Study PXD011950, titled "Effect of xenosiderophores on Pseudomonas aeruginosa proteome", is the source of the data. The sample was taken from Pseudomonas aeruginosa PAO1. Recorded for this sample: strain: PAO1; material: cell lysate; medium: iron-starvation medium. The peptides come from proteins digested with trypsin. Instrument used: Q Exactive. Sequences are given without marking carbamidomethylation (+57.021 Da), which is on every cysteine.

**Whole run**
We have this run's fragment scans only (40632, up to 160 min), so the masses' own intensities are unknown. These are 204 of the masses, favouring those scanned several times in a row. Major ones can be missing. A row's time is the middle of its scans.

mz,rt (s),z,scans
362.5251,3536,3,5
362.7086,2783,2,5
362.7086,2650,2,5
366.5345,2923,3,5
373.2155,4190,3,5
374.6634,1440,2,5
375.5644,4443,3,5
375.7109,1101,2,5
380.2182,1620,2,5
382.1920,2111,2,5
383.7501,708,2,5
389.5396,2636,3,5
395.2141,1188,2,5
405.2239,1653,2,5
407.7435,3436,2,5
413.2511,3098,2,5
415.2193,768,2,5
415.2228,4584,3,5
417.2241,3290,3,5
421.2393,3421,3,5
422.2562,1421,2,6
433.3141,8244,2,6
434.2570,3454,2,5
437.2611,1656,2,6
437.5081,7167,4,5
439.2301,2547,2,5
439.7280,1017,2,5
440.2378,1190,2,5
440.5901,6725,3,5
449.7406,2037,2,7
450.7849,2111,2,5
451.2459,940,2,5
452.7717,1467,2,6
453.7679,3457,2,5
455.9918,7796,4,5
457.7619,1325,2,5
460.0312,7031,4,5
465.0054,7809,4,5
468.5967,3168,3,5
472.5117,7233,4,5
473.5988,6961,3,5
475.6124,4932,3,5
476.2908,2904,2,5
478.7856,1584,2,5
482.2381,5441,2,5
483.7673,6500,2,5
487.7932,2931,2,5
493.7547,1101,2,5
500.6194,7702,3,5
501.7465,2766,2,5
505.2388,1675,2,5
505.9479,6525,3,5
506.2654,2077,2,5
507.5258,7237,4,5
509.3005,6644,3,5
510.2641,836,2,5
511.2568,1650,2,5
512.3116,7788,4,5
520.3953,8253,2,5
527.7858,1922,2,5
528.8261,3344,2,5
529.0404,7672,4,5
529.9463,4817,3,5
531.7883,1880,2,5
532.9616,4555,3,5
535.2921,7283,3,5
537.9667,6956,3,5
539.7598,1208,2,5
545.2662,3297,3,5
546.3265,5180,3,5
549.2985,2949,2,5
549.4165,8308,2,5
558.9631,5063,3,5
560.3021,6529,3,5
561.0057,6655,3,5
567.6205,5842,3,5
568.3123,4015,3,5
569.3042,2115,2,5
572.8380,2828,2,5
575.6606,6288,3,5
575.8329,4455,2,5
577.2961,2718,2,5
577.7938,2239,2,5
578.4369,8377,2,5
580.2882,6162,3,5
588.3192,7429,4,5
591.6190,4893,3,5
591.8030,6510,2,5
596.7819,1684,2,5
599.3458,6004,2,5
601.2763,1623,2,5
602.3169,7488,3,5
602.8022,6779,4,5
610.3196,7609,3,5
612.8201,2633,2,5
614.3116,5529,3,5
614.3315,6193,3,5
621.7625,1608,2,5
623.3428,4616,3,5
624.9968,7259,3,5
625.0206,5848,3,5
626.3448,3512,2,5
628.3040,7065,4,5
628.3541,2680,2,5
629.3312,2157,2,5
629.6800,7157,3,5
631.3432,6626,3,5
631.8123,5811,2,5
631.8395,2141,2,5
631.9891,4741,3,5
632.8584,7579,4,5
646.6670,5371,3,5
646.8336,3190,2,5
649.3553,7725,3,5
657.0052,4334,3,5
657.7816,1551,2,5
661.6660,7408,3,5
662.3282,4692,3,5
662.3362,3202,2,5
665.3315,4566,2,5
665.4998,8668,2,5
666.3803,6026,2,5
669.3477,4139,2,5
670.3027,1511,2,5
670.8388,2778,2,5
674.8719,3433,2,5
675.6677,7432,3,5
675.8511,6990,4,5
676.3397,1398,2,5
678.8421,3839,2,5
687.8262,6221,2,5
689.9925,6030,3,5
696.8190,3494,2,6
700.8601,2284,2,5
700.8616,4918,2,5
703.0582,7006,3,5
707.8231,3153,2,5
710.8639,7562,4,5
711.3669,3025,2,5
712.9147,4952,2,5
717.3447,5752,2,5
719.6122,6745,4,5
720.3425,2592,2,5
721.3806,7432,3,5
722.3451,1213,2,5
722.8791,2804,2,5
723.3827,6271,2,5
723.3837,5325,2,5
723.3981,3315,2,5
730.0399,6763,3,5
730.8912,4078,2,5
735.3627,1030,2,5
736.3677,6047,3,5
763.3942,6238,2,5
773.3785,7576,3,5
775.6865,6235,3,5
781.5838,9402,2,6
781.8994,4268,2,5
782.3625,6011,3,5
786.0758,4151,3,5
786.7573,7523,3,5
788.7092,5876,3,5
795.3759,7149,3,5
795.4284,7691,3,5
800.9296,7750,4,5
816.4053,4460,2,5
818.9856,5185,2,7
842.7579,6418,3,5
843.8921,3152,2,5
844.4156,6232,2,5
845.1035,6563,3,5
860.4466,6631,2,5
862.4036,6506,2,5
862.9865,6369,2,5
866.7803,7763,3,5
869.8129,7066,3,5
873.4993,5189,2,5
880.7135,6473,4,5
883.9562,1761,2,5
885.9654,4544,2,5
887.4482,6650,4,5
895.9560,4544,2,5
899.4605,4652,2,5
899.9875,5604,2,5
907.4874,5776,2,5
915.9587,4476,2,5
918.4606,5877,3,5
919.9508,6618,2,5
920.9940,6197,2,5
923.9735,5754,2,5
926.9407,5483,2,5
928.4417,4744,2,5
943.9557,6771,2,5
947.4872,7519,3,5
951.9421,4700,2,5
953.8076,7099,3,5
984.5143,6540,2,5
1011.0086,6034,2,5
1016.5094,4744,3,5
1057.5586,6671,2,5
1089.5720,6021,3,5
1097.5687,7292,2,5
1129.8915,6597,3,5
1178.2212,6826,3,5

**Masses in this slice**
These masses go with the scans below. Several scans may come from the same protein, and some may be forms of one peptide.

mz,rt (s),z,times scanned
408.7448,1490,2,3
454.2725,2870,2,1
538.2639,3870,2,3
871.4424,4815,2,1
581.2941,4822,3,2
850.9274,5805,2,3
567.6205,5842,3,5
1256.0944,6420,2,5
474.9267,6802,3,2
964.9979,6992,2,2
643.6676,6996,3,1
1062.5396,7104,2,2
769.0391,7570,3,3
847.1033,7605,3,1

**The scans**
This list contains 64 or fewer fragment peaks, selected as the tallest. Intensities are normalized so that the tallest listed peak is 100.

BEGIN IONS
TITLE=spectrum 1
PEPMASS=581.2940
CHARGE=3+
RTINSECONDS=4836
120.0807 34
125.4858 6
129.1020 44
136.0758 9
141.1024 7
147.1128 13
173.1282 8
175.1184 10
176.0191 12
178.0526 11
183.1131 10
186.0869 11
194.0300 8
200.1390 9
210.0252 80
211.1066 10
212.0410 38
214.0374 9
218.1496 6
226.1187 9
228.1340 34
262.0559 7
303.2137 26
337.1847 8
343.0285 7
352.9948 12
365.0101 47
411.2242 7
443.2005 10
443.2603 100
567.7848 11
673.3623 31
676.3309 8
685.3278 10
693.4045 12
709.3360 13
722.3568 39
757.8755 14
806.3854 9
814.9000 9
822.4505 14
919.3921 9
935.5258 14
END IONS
Leading candidate: LNAGQCYIEHIPQAK (prob. 99%)
Protein: UDP-N-acetyl-D-glucosamine 6-dehydrogenase (wbpA, G3XD94)
Marked peaks: 129.1020 -> y1-H2O, 136.0758 -> Y immonium, 147.1128 -> y1, 200.1390 -> a2, 211.1066 -> b2-NH3, 218.1496 -> y2, 228.1340 -> b2, 443.2603 -> y4, 685.3278 -> y11-NH3++, 693.4045 -> y6, 722.3568 -> y12++, 757.8755 -> y13++, 806.3854 -> y14-NH3++, 814.9000 -> y14++, 822.4505 -> y7, 935.5258 -> y8

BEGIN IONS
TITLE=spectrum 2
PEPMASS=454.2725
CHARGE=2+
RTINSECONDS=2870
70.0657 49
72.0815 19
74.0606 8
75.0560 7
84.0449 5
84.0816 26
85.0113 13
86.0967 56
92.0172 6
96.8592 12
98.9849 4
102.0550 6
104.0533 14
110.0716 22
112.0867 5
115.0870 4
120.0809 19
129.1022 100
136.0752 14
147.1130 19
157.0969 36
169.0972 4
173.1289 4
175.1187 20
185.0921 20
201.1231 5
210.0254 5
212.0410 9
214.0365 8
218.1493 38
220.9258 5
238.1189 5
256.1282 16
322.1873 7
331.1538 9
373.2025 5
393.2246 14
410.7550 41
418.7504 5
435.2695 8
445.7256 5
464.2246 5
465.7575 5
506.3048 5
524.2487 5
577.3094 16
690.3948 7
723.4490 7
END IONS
Leading candidate: SPAAHIIKA (prob. 99%)
Protein: UDP-N-acetyl-D-glucosamine 6-dehydrogenase (wbpA, G3XD94)
Marked peaks: 70.0657 -> P immonium, 84.0816 -> K-NH3 immonium, 86.0967 -> L/I immonium, 110.0716 -> H immonium, 157.0969 -> a2, 169.0972 -> int PA, 185.0921 -> b2, 201.1231 -> y2-NH3, 218.1493 -> y2, 238.1189 -> b3-H2O, 256.1282 -> b3, 322.1873 -> int AHI, 393.2246 -> int AAHI, 410.7550 -> y8++, 435.2695 -> int AHII, 464.2246 -> b5, 577.3094 -> b6, 690.3948 -> b7, 723.4490 -> y7

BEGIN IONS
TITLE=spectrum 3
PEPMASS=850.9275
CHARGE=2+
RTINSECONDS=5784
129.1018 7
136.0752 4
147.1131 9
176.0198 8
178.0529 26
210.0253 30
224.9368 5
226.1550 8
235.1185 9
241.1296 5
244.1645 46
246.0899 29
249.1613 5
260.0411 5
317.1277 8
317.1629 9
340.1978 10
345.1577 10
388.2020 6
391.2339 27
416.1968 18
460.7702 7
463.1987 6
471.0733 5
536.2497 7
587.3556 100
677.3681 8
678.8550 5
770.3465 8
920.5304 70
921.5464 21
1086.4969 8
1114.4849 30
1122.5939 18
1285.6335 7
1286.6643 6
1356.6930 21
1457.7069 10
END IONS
Leading candidate: GGMVAYSDPHVPVFPK (prob. 99%)
Protein: UDP-N-acetyl-D-glucosamine 6-dehydrogenase (wbpA, G3XD94)
Marked peaks: 129.1018 -> y1-H2O, 136.0752 -> Y immonium, 147.1131 -> y1, 226.1550 -> y2-H2O, 235.1185 -> int PH, 244.1645 -> y2, 246.0899 -> b3, 317.1629 -> a4, 345.1577 -> b4, 388.2020 -> a5, 391.2339 -> y3, 416.1968 -> b5, 460.7702 -> y8++, 587.3556 -> y5, 678.8550 -> y12++, 920.5304 -> y8, 1086.4969 -> a11, 1114.4849 -> b11, 1122.5939 -> y10, 1285.6335 -> y11, 1356.6930 -> y12, 1457.7069 -> b14

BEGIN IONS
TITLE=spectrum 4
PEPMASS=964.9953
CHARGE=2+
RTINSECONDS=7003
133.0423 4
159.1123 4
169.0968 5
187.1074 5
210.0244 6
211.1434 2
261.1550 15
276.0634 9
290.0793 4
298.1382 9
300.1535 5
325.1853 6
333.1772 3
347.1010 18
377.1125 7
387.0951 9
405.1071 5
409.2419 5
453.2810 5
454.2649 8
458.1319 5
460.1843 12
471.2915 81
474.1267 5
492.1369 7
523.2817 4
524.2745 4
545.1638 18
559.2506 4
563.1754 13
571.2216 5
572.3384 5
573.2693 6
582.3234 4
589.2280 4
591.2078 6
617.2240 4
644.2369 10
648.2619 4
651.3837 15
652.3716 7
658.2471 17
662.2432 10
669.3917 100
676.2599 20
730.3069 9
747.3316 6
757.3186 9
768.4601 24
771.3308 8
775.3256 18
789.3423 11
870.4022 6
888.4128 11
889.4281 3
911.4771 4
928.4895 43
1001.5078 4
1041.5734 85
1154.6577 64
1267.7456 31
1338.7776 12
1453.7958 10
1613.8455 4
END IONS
Leading candidate: VSECDALILCVPTPLNK (prob. 99%)
Protein: UDP-N-acetyl-D-glucosamine 6-dehydrogenase (wbpA, G3XD94)
Marked peaks: 133.0423 -> C(cam) immonium, 159.1123 -> a2, 169.0968 -> b2-H2O, 187.1074 -> b2, 211.1434 -> int PL, 261.1550 -> y2, 276.0634 -> int CD, 290.0793 -> int EC, 298.1382 -> b3-H2O, 300.1535 -> int DAL, 325.1853 -> int PLN, 347.1010 -> int CDA, 377.1125 -> int SEC, 387.0951 -> int ECD-H2O, 405.1071 -> int ECD, 409.2419 -> int PTPL, 453.2810 -> y4-H2O, 454.2649 -> y4-NH3, 460.1843 -> int CDAL, 471.2915 -> y4, 492.1369 -> int SECD, 572.3384 -> y5, 591.2078 -> b5, 644.2369 -> b6-H2O, 651.3837 -> y6-H2O, 652.3716 -> y6-NH3, 662.2432 -> b6, 669.3917 -> y6, 747.3316 -> a7, 757.3186 -> b7-H2O, 768.4601 -> y7, 775.3256 -> b7, 870.4022 -> b8-H2O, 888.4128 -> b8, 928.4895 -> y8, 1041.5734 -> y9, 1154.6577 -> y10, 1267.7456 -> y11, 1338.7776 -> y12, 1453.7958 -> y13, 1613.8455 -> y14

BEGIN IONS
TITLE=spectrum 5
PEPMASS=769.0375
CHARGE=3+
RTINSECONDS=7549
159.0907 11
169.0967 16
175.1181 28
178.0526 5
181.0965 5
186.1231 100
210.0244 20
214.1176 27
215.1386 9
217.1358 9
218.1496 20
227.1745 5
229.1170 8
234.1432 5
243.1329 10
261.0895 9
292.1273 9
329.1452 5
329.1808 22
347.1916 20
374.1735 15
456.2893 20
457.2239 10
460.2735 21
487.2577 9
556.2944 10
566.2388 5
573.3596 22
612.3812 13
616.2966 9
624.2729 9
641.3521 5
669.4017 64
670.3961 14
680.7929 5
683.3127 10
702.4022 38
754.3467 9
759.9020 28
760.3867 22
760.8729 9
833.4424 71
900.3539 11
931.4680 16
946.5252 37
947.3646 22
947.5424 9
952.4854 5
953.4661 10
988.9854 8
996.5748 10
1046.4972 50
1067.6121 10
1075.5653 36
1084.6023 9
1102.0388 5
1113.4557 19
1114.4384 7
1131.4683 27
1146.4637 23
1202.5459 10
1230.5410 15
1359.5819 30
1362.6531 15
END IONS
Leading candidate: NVDDMRESPSVEIMELIEAK (prob. 98%)
Protein: UDP-N-acetyl-D-glucosamine 6-dehydrogenase (wbpA, G3XD94)
Marked peaks: 186.1231 -> a2, 214.1176 -> b2, 215.1386 -> int EI-CO, 218.1496 -> y2, 227.1745 -> int LI, 229.1170 -> int VE, 243.1329 -> int EI, 261.0895 -> int ME, 329.1452 -> b3, 329.1808 -> y3-H2O, 347.1916 -> y3, 374.1735 -> int EIM, 460.2735 -> y4, 487.2577 -> int IMEL, 566.2388 -> b10++, 573.3596 -> y5, 702.4022 -> y6, 833.4424 -> y7, 931.4680 -> y16++, 946.5252 -> y8, 988.9854 -> y17++, 1046.4972 -> y18++, 1075.5653 -> y9, 1113.4557 -> b10-H2O, 1114.4384 -> b10-NH3, 1131.4683 -> b10, 1202.5459 -> a11, 1230.5410 -> b11, 1359.5819 -> b12

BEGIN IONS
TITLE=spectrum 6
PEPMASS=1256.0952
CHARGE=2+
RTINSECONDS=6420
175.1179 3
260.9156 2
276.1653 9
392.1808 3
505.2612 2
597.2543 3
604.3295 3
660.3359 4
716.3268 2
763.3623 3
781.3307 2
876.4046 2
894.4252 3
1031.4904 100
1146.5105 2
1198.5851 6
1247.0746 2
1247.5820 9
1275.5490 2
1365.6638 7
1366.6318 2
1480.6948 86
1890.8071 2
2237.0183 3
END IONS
Leading candidate: DIYLVYSPEREDPGNPNFETR (prob. 99%)
Protein: UDP-N-acetyl-D-glucosamine 6-dehydrogenase (wbpA, G3XD94)
Marked peaks: 175.1179 -> y1, 276.1653 -> y2, 392.1808 -> b3, 505.2612 -> b4, 604.3295 -> b5, 716.3268 -> y12++, 763.3623 -> y6, 1031.4904 -> y9, 1146.5105 -> y10, 1198.5851 -> y20++, 1247.0746 -> parent-H2O++, 1247.5820 -> parent-NH3++, 1275.5490 -> y11, 1365.6638 -> b11, 1480.6948 -> b12, 1890.8071 -> y16-NH3

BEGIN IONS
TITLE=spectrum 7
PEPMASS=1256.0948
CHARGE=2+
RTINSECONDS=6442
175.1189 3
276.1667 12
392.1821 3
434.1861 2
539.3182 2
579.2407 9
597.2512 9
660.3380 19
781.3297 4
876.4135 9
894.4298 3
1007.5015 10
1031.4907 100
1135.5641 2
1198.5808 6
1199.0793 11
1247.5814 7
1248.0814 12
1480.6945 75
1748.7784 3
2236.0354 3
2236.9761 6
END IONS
Same precursor as scan 6 and at about the same time. The peaks in common include scan 6's b3, b12, y1, y2, y9 and y20++.
Leading candidate: DIYLVYSPEREDPGNPNFETR (prob. 90%)
Protein: UDP-N-acetyl-D-glucosamine 6-dehydrogenase (wbpA, G3XD94)
Marked peaks: 175.1189 -> y1, 276.1667 -> y2, 392.1821 -> b3, 1031.4907 -> y9, 1198.5808 -> y20++, 1199.0793 -> y20++ isotope, 1247.5814 -> parent-NH3++, 1248.0814 -> parent-NH3++ isotope, 1480.6945 -> b12, 2236.0354 -> b19

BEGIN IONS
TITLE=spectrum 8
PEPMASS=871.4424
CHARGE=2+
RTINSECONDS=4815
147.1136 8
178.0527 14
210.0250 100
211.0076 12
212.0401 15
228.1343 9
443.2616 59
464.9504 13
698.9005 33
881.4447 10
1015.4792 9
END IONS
The same neutral mass as scan 1, at another charge and at about the same time. Shared peaks include scan 1's b2, y1 and y4.
Leading candidate: LNAGQCYIEHIPQAK (prob. 60%)
Protein: UDP-N-acetyl-D-glucosamine 6-dehydrogenase (wbpA, G3XD94), if the peptide is right
Marked peaks: 147.1136 -> y1, 228.1343 -> b2, 443.2616 -> y4

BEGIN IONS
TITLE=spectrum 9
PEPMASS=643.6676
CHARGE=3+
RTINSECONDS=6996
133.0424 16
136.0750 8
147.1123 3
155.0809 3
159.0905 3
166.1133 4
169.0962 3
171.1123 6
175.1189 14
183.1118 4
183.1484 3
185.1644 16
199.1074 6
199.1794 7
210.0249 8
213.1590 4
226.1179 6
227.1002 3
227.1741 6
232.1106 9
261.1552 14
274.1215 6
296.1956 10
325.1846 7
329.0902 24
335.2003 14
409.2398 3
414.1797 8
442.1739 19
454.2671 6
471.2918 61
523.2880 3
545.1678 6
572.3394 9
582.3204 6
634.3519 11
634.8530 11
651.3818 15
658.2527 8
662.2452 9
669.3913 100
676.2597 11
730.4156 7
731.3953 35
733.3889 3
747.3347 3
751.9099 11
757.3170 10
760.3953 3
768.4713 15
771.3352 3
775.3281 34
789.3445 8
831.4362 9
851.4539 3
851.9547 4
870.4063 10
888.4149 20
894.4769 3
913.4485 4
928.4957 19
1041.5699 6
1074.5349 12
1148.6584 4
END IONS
The same neutral mass as scan 4, in a different charge state and at about the same time. The peaks in common include that scan's b7, b8, y2, y4, y5, y6, y8 and y9.
Leading candidate: VSECDALILCVPTPLNK (prob. 99%)
Protein: UDP-N-acetyl-D-glucosamine 6-dehydrogenase (wbpA, G3XD94)
Marked peaks: 133.0424 -> C(cam) immonium, 147.1123 -> y1, 169.0962 -> b2-H2O, 171.1123 -> int PT-CO, 199.1074 -> int PT, 199.1794 -> int LI-CO, 227.1741 -> int LI, 261.1552 -> y2, 274.1215 -> int LC, 325.1846 -> int PLN, 335.2003 -> y6++, 454.2671 -> y4-NH3, 471.2918 -> y4, 523.2880 -> int PTPLN, 572.3394 -> y5, 651.3818 -> y6-H2O, 662.2452 -> b6, 669.3913 -> y6, 747.3347 -> a7, 757.3170 -> b7-H2O, 775.3281 -> b7, 870.4063 -> b8-H2O, 888.4149 -> b8, 928.4957 -> y8, 1041.5699 -> y9

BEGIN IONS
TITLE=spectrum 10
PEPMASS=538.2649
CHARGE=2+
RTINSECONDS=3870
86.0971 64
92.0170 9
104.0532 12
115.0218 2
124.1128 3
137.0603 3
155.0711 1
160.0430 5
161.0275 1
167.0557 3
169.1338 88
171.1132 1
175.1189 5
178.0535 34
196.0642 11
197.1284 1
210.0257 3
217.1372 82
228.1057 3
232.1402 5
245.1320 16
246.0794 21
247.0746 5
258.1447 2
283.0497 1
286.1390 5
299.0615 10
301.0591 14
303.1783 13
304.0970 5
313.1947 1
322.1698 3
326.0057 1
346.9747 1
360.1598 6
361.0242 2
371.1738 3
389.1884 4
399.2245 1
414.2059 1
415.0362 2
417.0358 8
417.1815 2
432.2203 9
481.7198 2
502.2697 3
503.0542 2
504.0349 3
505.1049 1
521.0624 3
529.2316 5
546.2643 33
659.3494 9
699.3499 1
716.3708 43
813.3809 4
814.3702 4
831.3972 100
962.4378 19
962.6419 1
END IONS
Leading candidate: LMDGLNEAGR (prob. 99%)
Protein: UDP-N-acetyl-D-glucosamine 6-dehydrogenase (wbpA, G3XD94)
Marked peaks: 86.0971 -> L/I immonium, 104.0532 -> M immonium, 171.1132 -> int GL, 175.1189 -> y1, 217.1372 -> a2, 232.1402 -> y2, 245.1320 -> b2, 247.0746 -> int MD, 286.1390 -> int DGL, 303.1783 -> y3, 304.0970 -> int MDG, 360.1598 -> b3, 389.1884 -> a4, 414.2059 -> y4-H2O, 417.1815 -> b4, 432.2203 -> y4, 481.7198 -> y9++, 546.2643 -> y5, 659.3494 -> y6, 699.3499 -> y7-NH3, 716.3708 -> y7, 813.3809 -> y8-H2O, 814.3702 -> y8-NH3, 831.3972 -> y8, 962.4378 -> y9

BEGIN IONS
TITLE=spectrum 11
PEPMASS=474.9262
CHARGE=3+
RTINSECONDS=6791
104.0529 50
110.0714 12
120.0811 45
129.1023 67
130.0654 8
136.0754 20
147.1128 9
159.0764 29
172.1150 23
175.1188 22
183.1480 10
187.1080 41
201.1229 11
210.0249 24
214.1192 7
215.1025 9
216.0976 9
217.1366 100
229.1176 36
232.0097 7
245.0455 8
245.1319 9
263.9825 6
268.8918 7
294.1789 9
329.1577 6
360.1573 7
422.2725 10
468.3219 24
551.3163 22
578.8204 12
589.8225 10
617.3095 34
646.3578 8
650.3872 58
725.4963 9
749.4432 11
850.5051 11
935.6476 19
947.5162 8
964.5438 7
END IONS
Leading candidate: MIDVNTVVEKFK (prob. 99%)
Protein: UDP-N-acetyl-D-glucosamine 6-dehydrogenase (wbpA, G3XD94)
Marked peaks: 104.0529 -> M immonium, 120.0811 -> F immonium, 129.1023 -> y1-H2O, 147.1128 -> y1, 187.1080 -> int DV-CO, 201.1229 -> int TV, 214.1192 -> int VN, 215.1025 -> int DV, 216.0976 -> int NT, 217.1366 -> a2, 229.1176 -> int ID, 245.1319 -> b2, 294.1789 -> y2, 360.1573 -> b3, 422.2725 -> y3, 551.3163 -> y4, 589.8225 -> y10++, 646.3578 -> y11++, 650.3872 -> y5, 749.4432 -> y6, 850.5051 -> y7, 947.5162 -> y8-NH3, 964.5438 -> y8

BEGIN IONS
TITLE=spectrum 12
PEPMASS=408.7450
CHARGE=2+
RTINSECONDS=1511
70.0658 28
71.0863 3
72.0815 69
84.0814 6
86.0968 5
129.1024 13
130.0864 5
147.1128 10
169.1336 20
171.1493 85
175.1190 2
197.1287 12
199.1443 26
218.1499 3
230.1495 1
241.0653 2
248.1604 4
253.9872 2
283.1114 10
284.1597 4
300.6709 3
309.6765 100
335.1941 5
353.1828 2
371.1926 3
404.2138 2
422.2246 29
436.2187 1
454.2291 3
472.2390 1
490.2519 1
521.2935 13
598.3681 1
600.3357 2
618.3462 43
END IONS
Leading candidate: VVPVSSTK (prob. 99%)
Protein: UDP-N-acetyl-D-glucosamine 6-dehydrogenase (wbpA, G3XD94)
Marked peaks: 70.0658 -> P immonium, 72.0815 -> V immonium, 84.0814 -> K-NH3 immonium, 129.1024 -> y1-H2O, 130.0864 -> y1-NH3, 147.1128 -> y1, 169.1336 -> int VP-CO, 171.1493 -> a2, 197.1287 -> int VP, 199.1443 -> b2, 230.1495 -> y2-H2O, 248.1604 -> y2, 284.1597 -> int PVS, 300.6709 -> y6-H2O++, 309.6765 -> y6++, 335.1941 -> y3, 371.1926 -> int PVSS, 404.2138 -> y4-H2O, 422.2246 -> y4, 472.2390 -> int PVSST, 521.2935 -> y5, 600.3357 -> y6-H2O, 618.3462 -> y6

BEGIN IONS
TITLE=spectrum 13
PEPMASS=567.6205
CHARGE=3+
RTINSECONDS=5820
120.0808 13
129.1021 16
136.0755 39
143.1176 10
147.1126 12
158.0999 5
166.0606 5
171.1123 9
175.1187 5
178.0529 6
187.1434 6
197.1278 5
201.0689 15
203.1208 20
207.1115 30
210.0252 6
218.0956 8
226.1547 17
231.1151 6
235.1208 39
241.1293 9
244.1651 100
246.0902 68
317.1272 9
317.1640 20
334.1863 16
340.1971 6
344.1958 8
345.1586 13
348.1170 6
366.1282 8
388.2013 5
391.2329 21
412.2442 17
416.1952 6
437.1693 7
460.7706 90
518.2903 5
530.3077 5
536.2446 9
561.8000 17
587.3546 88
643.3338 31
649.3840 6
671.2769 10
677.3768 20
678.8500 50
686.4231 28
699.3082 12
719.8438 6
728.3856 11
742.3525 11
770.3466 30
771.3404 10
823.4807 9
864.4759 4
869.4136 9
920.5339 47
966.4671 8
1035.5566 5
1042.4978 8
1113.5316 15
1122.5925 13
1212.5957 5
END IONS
The same neutral mass as scan 3, in a different charge state. Shared peaks include that scan's y1, y2, y3, y5, y8, y8++, y10 and y12++.
Leading candidate: GGMVAYSDPHVPVFPK (prob. 99%)
Protein: UDP-N-acetyl-D-glucosamine 6-dehydrogenase (wbpA, G3XD94)
Marked peaks: 120.0808 -> F immonium, 129.1021 -> y1-H2O, 136.0755 -> Y immonium, 143.1176 -> int VA-CO, 147.1126 -> y1, 171.1123 -> int VA, 197.1278 -> int VP, 203.1208 -> int MV-CO, 218.0956 -> a3, 226.1547 -> y2-H2O, 231.1151 -> int MV, 235.1208 -> int PH, 244.1651 -> y2, 246.0902 -> b3, 317.1640 -> a4, 334.1863 -> int PHV, 344.1958 -> int PVF, 345.1586 -> b4, 348.1170 -> int YSD-H2O, 366.1282 -> int YSD, 388.2013 -> a5, 391.2329 -> y3, 412.2442 -> y7++, 416.1952 -> b5, 437.1693 -> int AYSD, 460.7706 -> y8++, 530.3077 -> int PHVPV, 561.8000 -> y10++, 587.3546 -> y5, 643.3338 -> y11++, 677.3768 -> int PHVPVF, 678.8500 -> y12++, 686.4231 -> y6, 728.3856 -> y13++, 823.4807 -> y7, 920.5339 -> y8, 1035.5566 -> y9, 1122.5925 -> y10

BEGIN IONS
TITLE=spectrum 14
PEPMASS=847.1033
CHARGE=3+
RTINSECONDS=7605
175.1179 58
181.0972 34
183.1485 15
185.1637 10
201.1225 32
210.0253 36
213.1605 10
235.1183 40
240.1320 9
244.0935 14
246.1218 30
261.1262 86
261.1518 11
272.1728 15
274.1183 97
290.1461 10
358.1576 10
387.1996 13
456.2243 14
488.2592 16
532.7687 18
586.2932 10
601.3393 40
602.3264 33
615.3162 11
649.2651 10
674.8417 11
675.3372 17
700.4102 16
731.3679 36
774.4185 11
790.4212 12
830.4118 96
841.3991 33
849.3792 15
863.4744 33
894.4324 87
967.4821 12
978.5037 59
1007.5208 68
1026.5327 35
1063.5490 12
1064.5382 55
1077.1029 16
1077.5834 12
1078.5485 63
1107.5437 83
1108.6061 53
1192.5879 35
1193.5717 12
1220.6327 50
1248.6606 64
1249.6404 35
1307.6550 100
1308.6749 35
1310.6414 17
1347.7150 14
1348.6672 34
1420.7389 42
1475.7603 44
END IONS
Leading candidate: VIGGHTPQCLEVGIALYEQAIDR (prob. 99%)
Protein: UDP-N-acetyl-D-glucosamine 6-dehydrogenase (wbpA, G3XD94)
Marked peaks: 175.1179 -> y1, 185.1637 -> a2, 213.1605 -> b2, 290.1461 -> y2, 387.1996 -> b8-NH3++, 602.3264 -> y5, 674.8417 -> b13++, 675.3372 -> b13++ isotope, 731.3679 -> y6, 790.4212 -> b8, 894.4324 -> y7, 1007.5208 -> y8, 1063.5490 -> b10, 1078.5485 -> y9, 1192.5879 -> b11, 1220.6327 -> y22++, 1248.6606 -> y11, 1347.7150 -> y12, 1348.6672 -> b13

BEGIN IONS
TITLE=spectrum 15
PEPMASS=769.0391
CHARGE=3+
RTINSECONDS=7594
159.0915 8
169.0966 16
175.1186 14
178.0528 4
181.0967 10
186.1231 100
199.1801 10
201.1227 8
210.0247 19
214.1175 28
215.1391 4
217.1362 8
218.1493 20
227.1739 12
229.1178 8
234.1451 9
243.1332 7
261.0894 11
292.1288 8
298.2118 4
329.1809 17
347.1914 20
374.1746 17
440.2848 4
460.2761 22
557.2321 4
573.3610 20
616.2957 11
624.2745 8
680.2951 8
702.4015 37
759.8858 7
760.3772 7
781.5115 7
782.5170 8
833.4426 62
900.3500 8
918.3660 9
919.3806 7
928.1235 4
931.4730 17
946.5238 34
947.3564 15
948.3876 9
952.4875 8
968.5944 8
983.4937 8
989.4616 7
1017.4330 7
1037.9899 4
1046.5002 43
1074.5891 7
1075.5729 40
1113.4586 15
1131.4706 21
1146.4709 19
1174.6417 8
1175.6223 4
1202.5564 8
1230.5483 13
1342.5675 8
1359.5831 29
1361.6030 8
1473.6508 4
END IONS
The same precursor as scan 5. The peaks in common include scan 5's y4, y5, y6, y7, y8, y9, y16++ and y18++.
Leading candidate: NVDDMRESPSVEIMELIEAK (prob. 99%)
Protein: UDP-N-acetyl-D-glucosamine 6-dehydrogenase (wbpA, G3XD94)
Marked peaks: 186.1231 -> a2, 199.1801 -> int LI-CO, 201.1227 -> y2-NH3, 214.1175 -> b2, 215.1391 -> int EI-CO, 218.1493 -> y2, 227.1739 -> int LI, 229.1178 -> int VE, 243.1332 -> int EI, 261.0894 -> int ME, 329.1809 -> y3-H2O, 347.1914 -> y3, 374.1746 -> int EIM, 460.2761 -> y4, 557.2321 -> b10-H2O++, 573.3610 -> y5, 680.2951 -> b12++, 702.4015 -> y6, 833.4426 -> y7, 931.4730 -> y16++, 946.5238 -> y8, 1037.9899 -> y18-NH3++, 1046.5002 -> y18++, 1075.5729 -> y9, 1113.4586 -> b10-H2O, 1131.4706 -> b10, 1174.6417 -> y10, 1230.5483 -> b11, 1342.5675 -> b12-NH3, 1359.5831 -> b12

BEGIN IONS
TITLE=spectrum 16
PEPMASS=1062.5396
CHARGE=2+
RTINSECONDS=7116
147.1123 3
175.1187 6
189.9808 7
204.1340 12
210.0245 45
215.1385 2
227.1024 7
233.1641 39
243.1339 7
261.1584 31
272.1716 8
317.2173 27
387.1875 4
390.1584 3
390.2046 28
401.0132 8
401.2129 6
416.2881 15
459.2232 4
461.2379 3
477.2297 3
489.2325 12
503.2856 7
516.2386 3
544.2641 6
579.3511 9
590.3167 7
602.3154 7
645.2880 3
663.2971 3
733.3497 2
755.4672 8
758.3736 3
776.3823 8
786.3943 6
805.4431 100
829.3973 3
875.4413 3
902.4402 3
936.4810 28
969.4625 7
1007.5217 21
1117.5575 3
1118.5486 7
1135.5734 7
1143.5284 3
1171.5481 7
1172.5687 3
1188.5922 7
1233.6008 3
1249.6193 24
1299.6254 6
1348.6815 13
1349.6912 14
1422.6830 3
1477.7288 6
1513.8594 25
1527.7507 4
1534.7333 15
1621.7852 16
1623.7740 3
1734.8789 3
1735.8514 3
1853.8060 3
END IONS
Leading candidate: FIELSGEVNQAMPEYVLGK (prob. 99%)
Protein: UDP-N-acetyl-D-glucosamine 6-dehydrogenase (wbpA, G3XD94)
Marked peaks: 147.1123 -> y1, 204.1340 -> y2, 215.1385 -> int IE-CO, 227.1024 -> int PE, 233.1641 -> a2, 243.1339 -> int IE, 261.1584 -> b2, 317.2173 -> y3, 387.1875 -> int ELSG, 390.2046 -> b3, 416.2881 -> y4, 489.2325 -> int PEYV, 503.2856 -> b4, 579.3511 -> y5, 590.3167 -> b5, 602.3154 -> int PEYVL, 758.3736 -> b7-H2O, 776.3823 -> b7, 805.4431 -> y7, 875.4413 -> b8, 936.4810 -> y8, 1007.5217 -> y9, 1117.5575 -> b10, 1118.5486 -> y10-NH3, 1135.5734 -> y10, 1171.5481 -> b11-NH3, 1188.5922 -> b11, 1249.6193 -> y11, 1348.6815 -> y12, 1349.6912 -> y12 isotope, 1477.7288 -> y13, 1534.7333 -> y14, 1621.7852 -> y15, 1734.8789 -> y16

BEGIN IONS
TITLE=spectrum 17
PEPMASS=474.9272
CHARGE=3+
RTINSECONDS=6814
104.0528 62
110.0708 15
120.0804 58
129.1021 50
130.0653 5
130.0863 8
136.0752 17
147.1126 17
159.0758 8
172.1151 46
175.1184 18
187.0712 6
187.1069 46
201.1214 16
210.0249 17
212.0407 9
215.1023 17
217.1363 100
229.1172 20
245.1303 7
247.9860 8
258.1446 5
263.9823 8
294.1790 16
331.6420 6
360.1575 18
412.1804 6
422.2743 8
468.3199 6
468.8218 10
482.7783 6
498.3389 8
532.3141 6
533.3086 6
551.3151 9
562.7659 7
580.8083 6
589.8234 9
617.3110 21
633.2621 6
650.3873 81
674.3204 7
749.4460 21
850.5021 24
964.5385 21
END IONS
The same precursor as scan 11 and at about the same time. Shared peaks include that scan's y2, y3, y4, y5, y6, y7, y8 and y10++.
Leading candidate: MIDVNTVVEKFK (prob. 99%)
Protein: UDP-N-acetyl-D-glucosamine 6-dehydrogenase (wbpA, G3XD94)
Marked peaks: 104.0528 -> M immonium, 120.0804 -> F immonium, 129.1021 -> y1-H2O, 130.0863 -> y1-NH3, 147.1126 -> y1, 187.1069 -> int DV-CO, 201.1214 -> int TV, 215.1023 -> int DV, 217.1363 -> a2, 229.1172 -> int ID, 245.1303 -> b2, 258.1446 -> int EK, 294.1790 -> y2, 360.1575 -> b3, 422.2743 -> y3, 482.7783 -> y8++, 532.3141 -> y9++, 533.3086 -> y4-H2O, 551.3151 -> y4, 580.8083 -> y10-H2O++, 589.8234 -> y10++, 650.3873 -> y5, 674.3204 -> b6, 749.4460 -> y6, 850.5021 -> y7, 964.5385 -> y8

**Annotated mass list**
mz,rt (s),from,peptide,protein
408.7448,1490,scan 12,VVPVSSTK,wbpA
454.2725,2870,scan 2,SPAAHIIKA,wbpA
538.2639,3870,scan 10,LMDGLNEAGR,wbpA
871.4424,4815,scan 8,LNAGQCYIEHIPQAK (uncertain),"wbpA, if the peptide is right"
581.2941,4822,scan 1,LNAGQCYIEHIPQAK,wbpA
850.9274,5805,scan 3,GGMVAYSDPHVPVFPK,wbpA
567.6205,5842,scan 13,GGMVAYSDPHVPVFPK,wbpA
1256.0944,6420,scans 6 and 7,DIYLVYSPEREDPGNPNFETR,wbpA
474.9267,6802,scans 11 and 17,MIDVNTVVEKFK,wbpA
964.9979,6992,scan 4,VSECDALILCVPTPLNK,wbpA
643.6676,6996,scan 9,VSECDALILCVPTPLNK,wbpA
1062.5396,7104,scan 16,FIELSGEVNQAMPEYVLGK,wbpA
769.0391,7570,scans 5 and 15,NVDDMRESPSVEIMELIEAK,wbpA
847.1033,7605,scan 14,VIGGHTPQCLEVGIALYEQAIDR,wbpA

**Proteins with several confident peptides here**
- Scans 1, 2, 3, 4, 5, 6, 7, 9, 10, 11, 12, 13, 14, 15, 16 and 17: 11 peptides of UDP-N-acetyl-D-glucosamine 6-dehydrogenase (wbpA, G3XD94). These scans cover residues 1-12, 54-68, 86-102, 157-177, 182-212, 294-322, 339-374 and 428-436 of its 436 residues. Scan 8 may belong here too.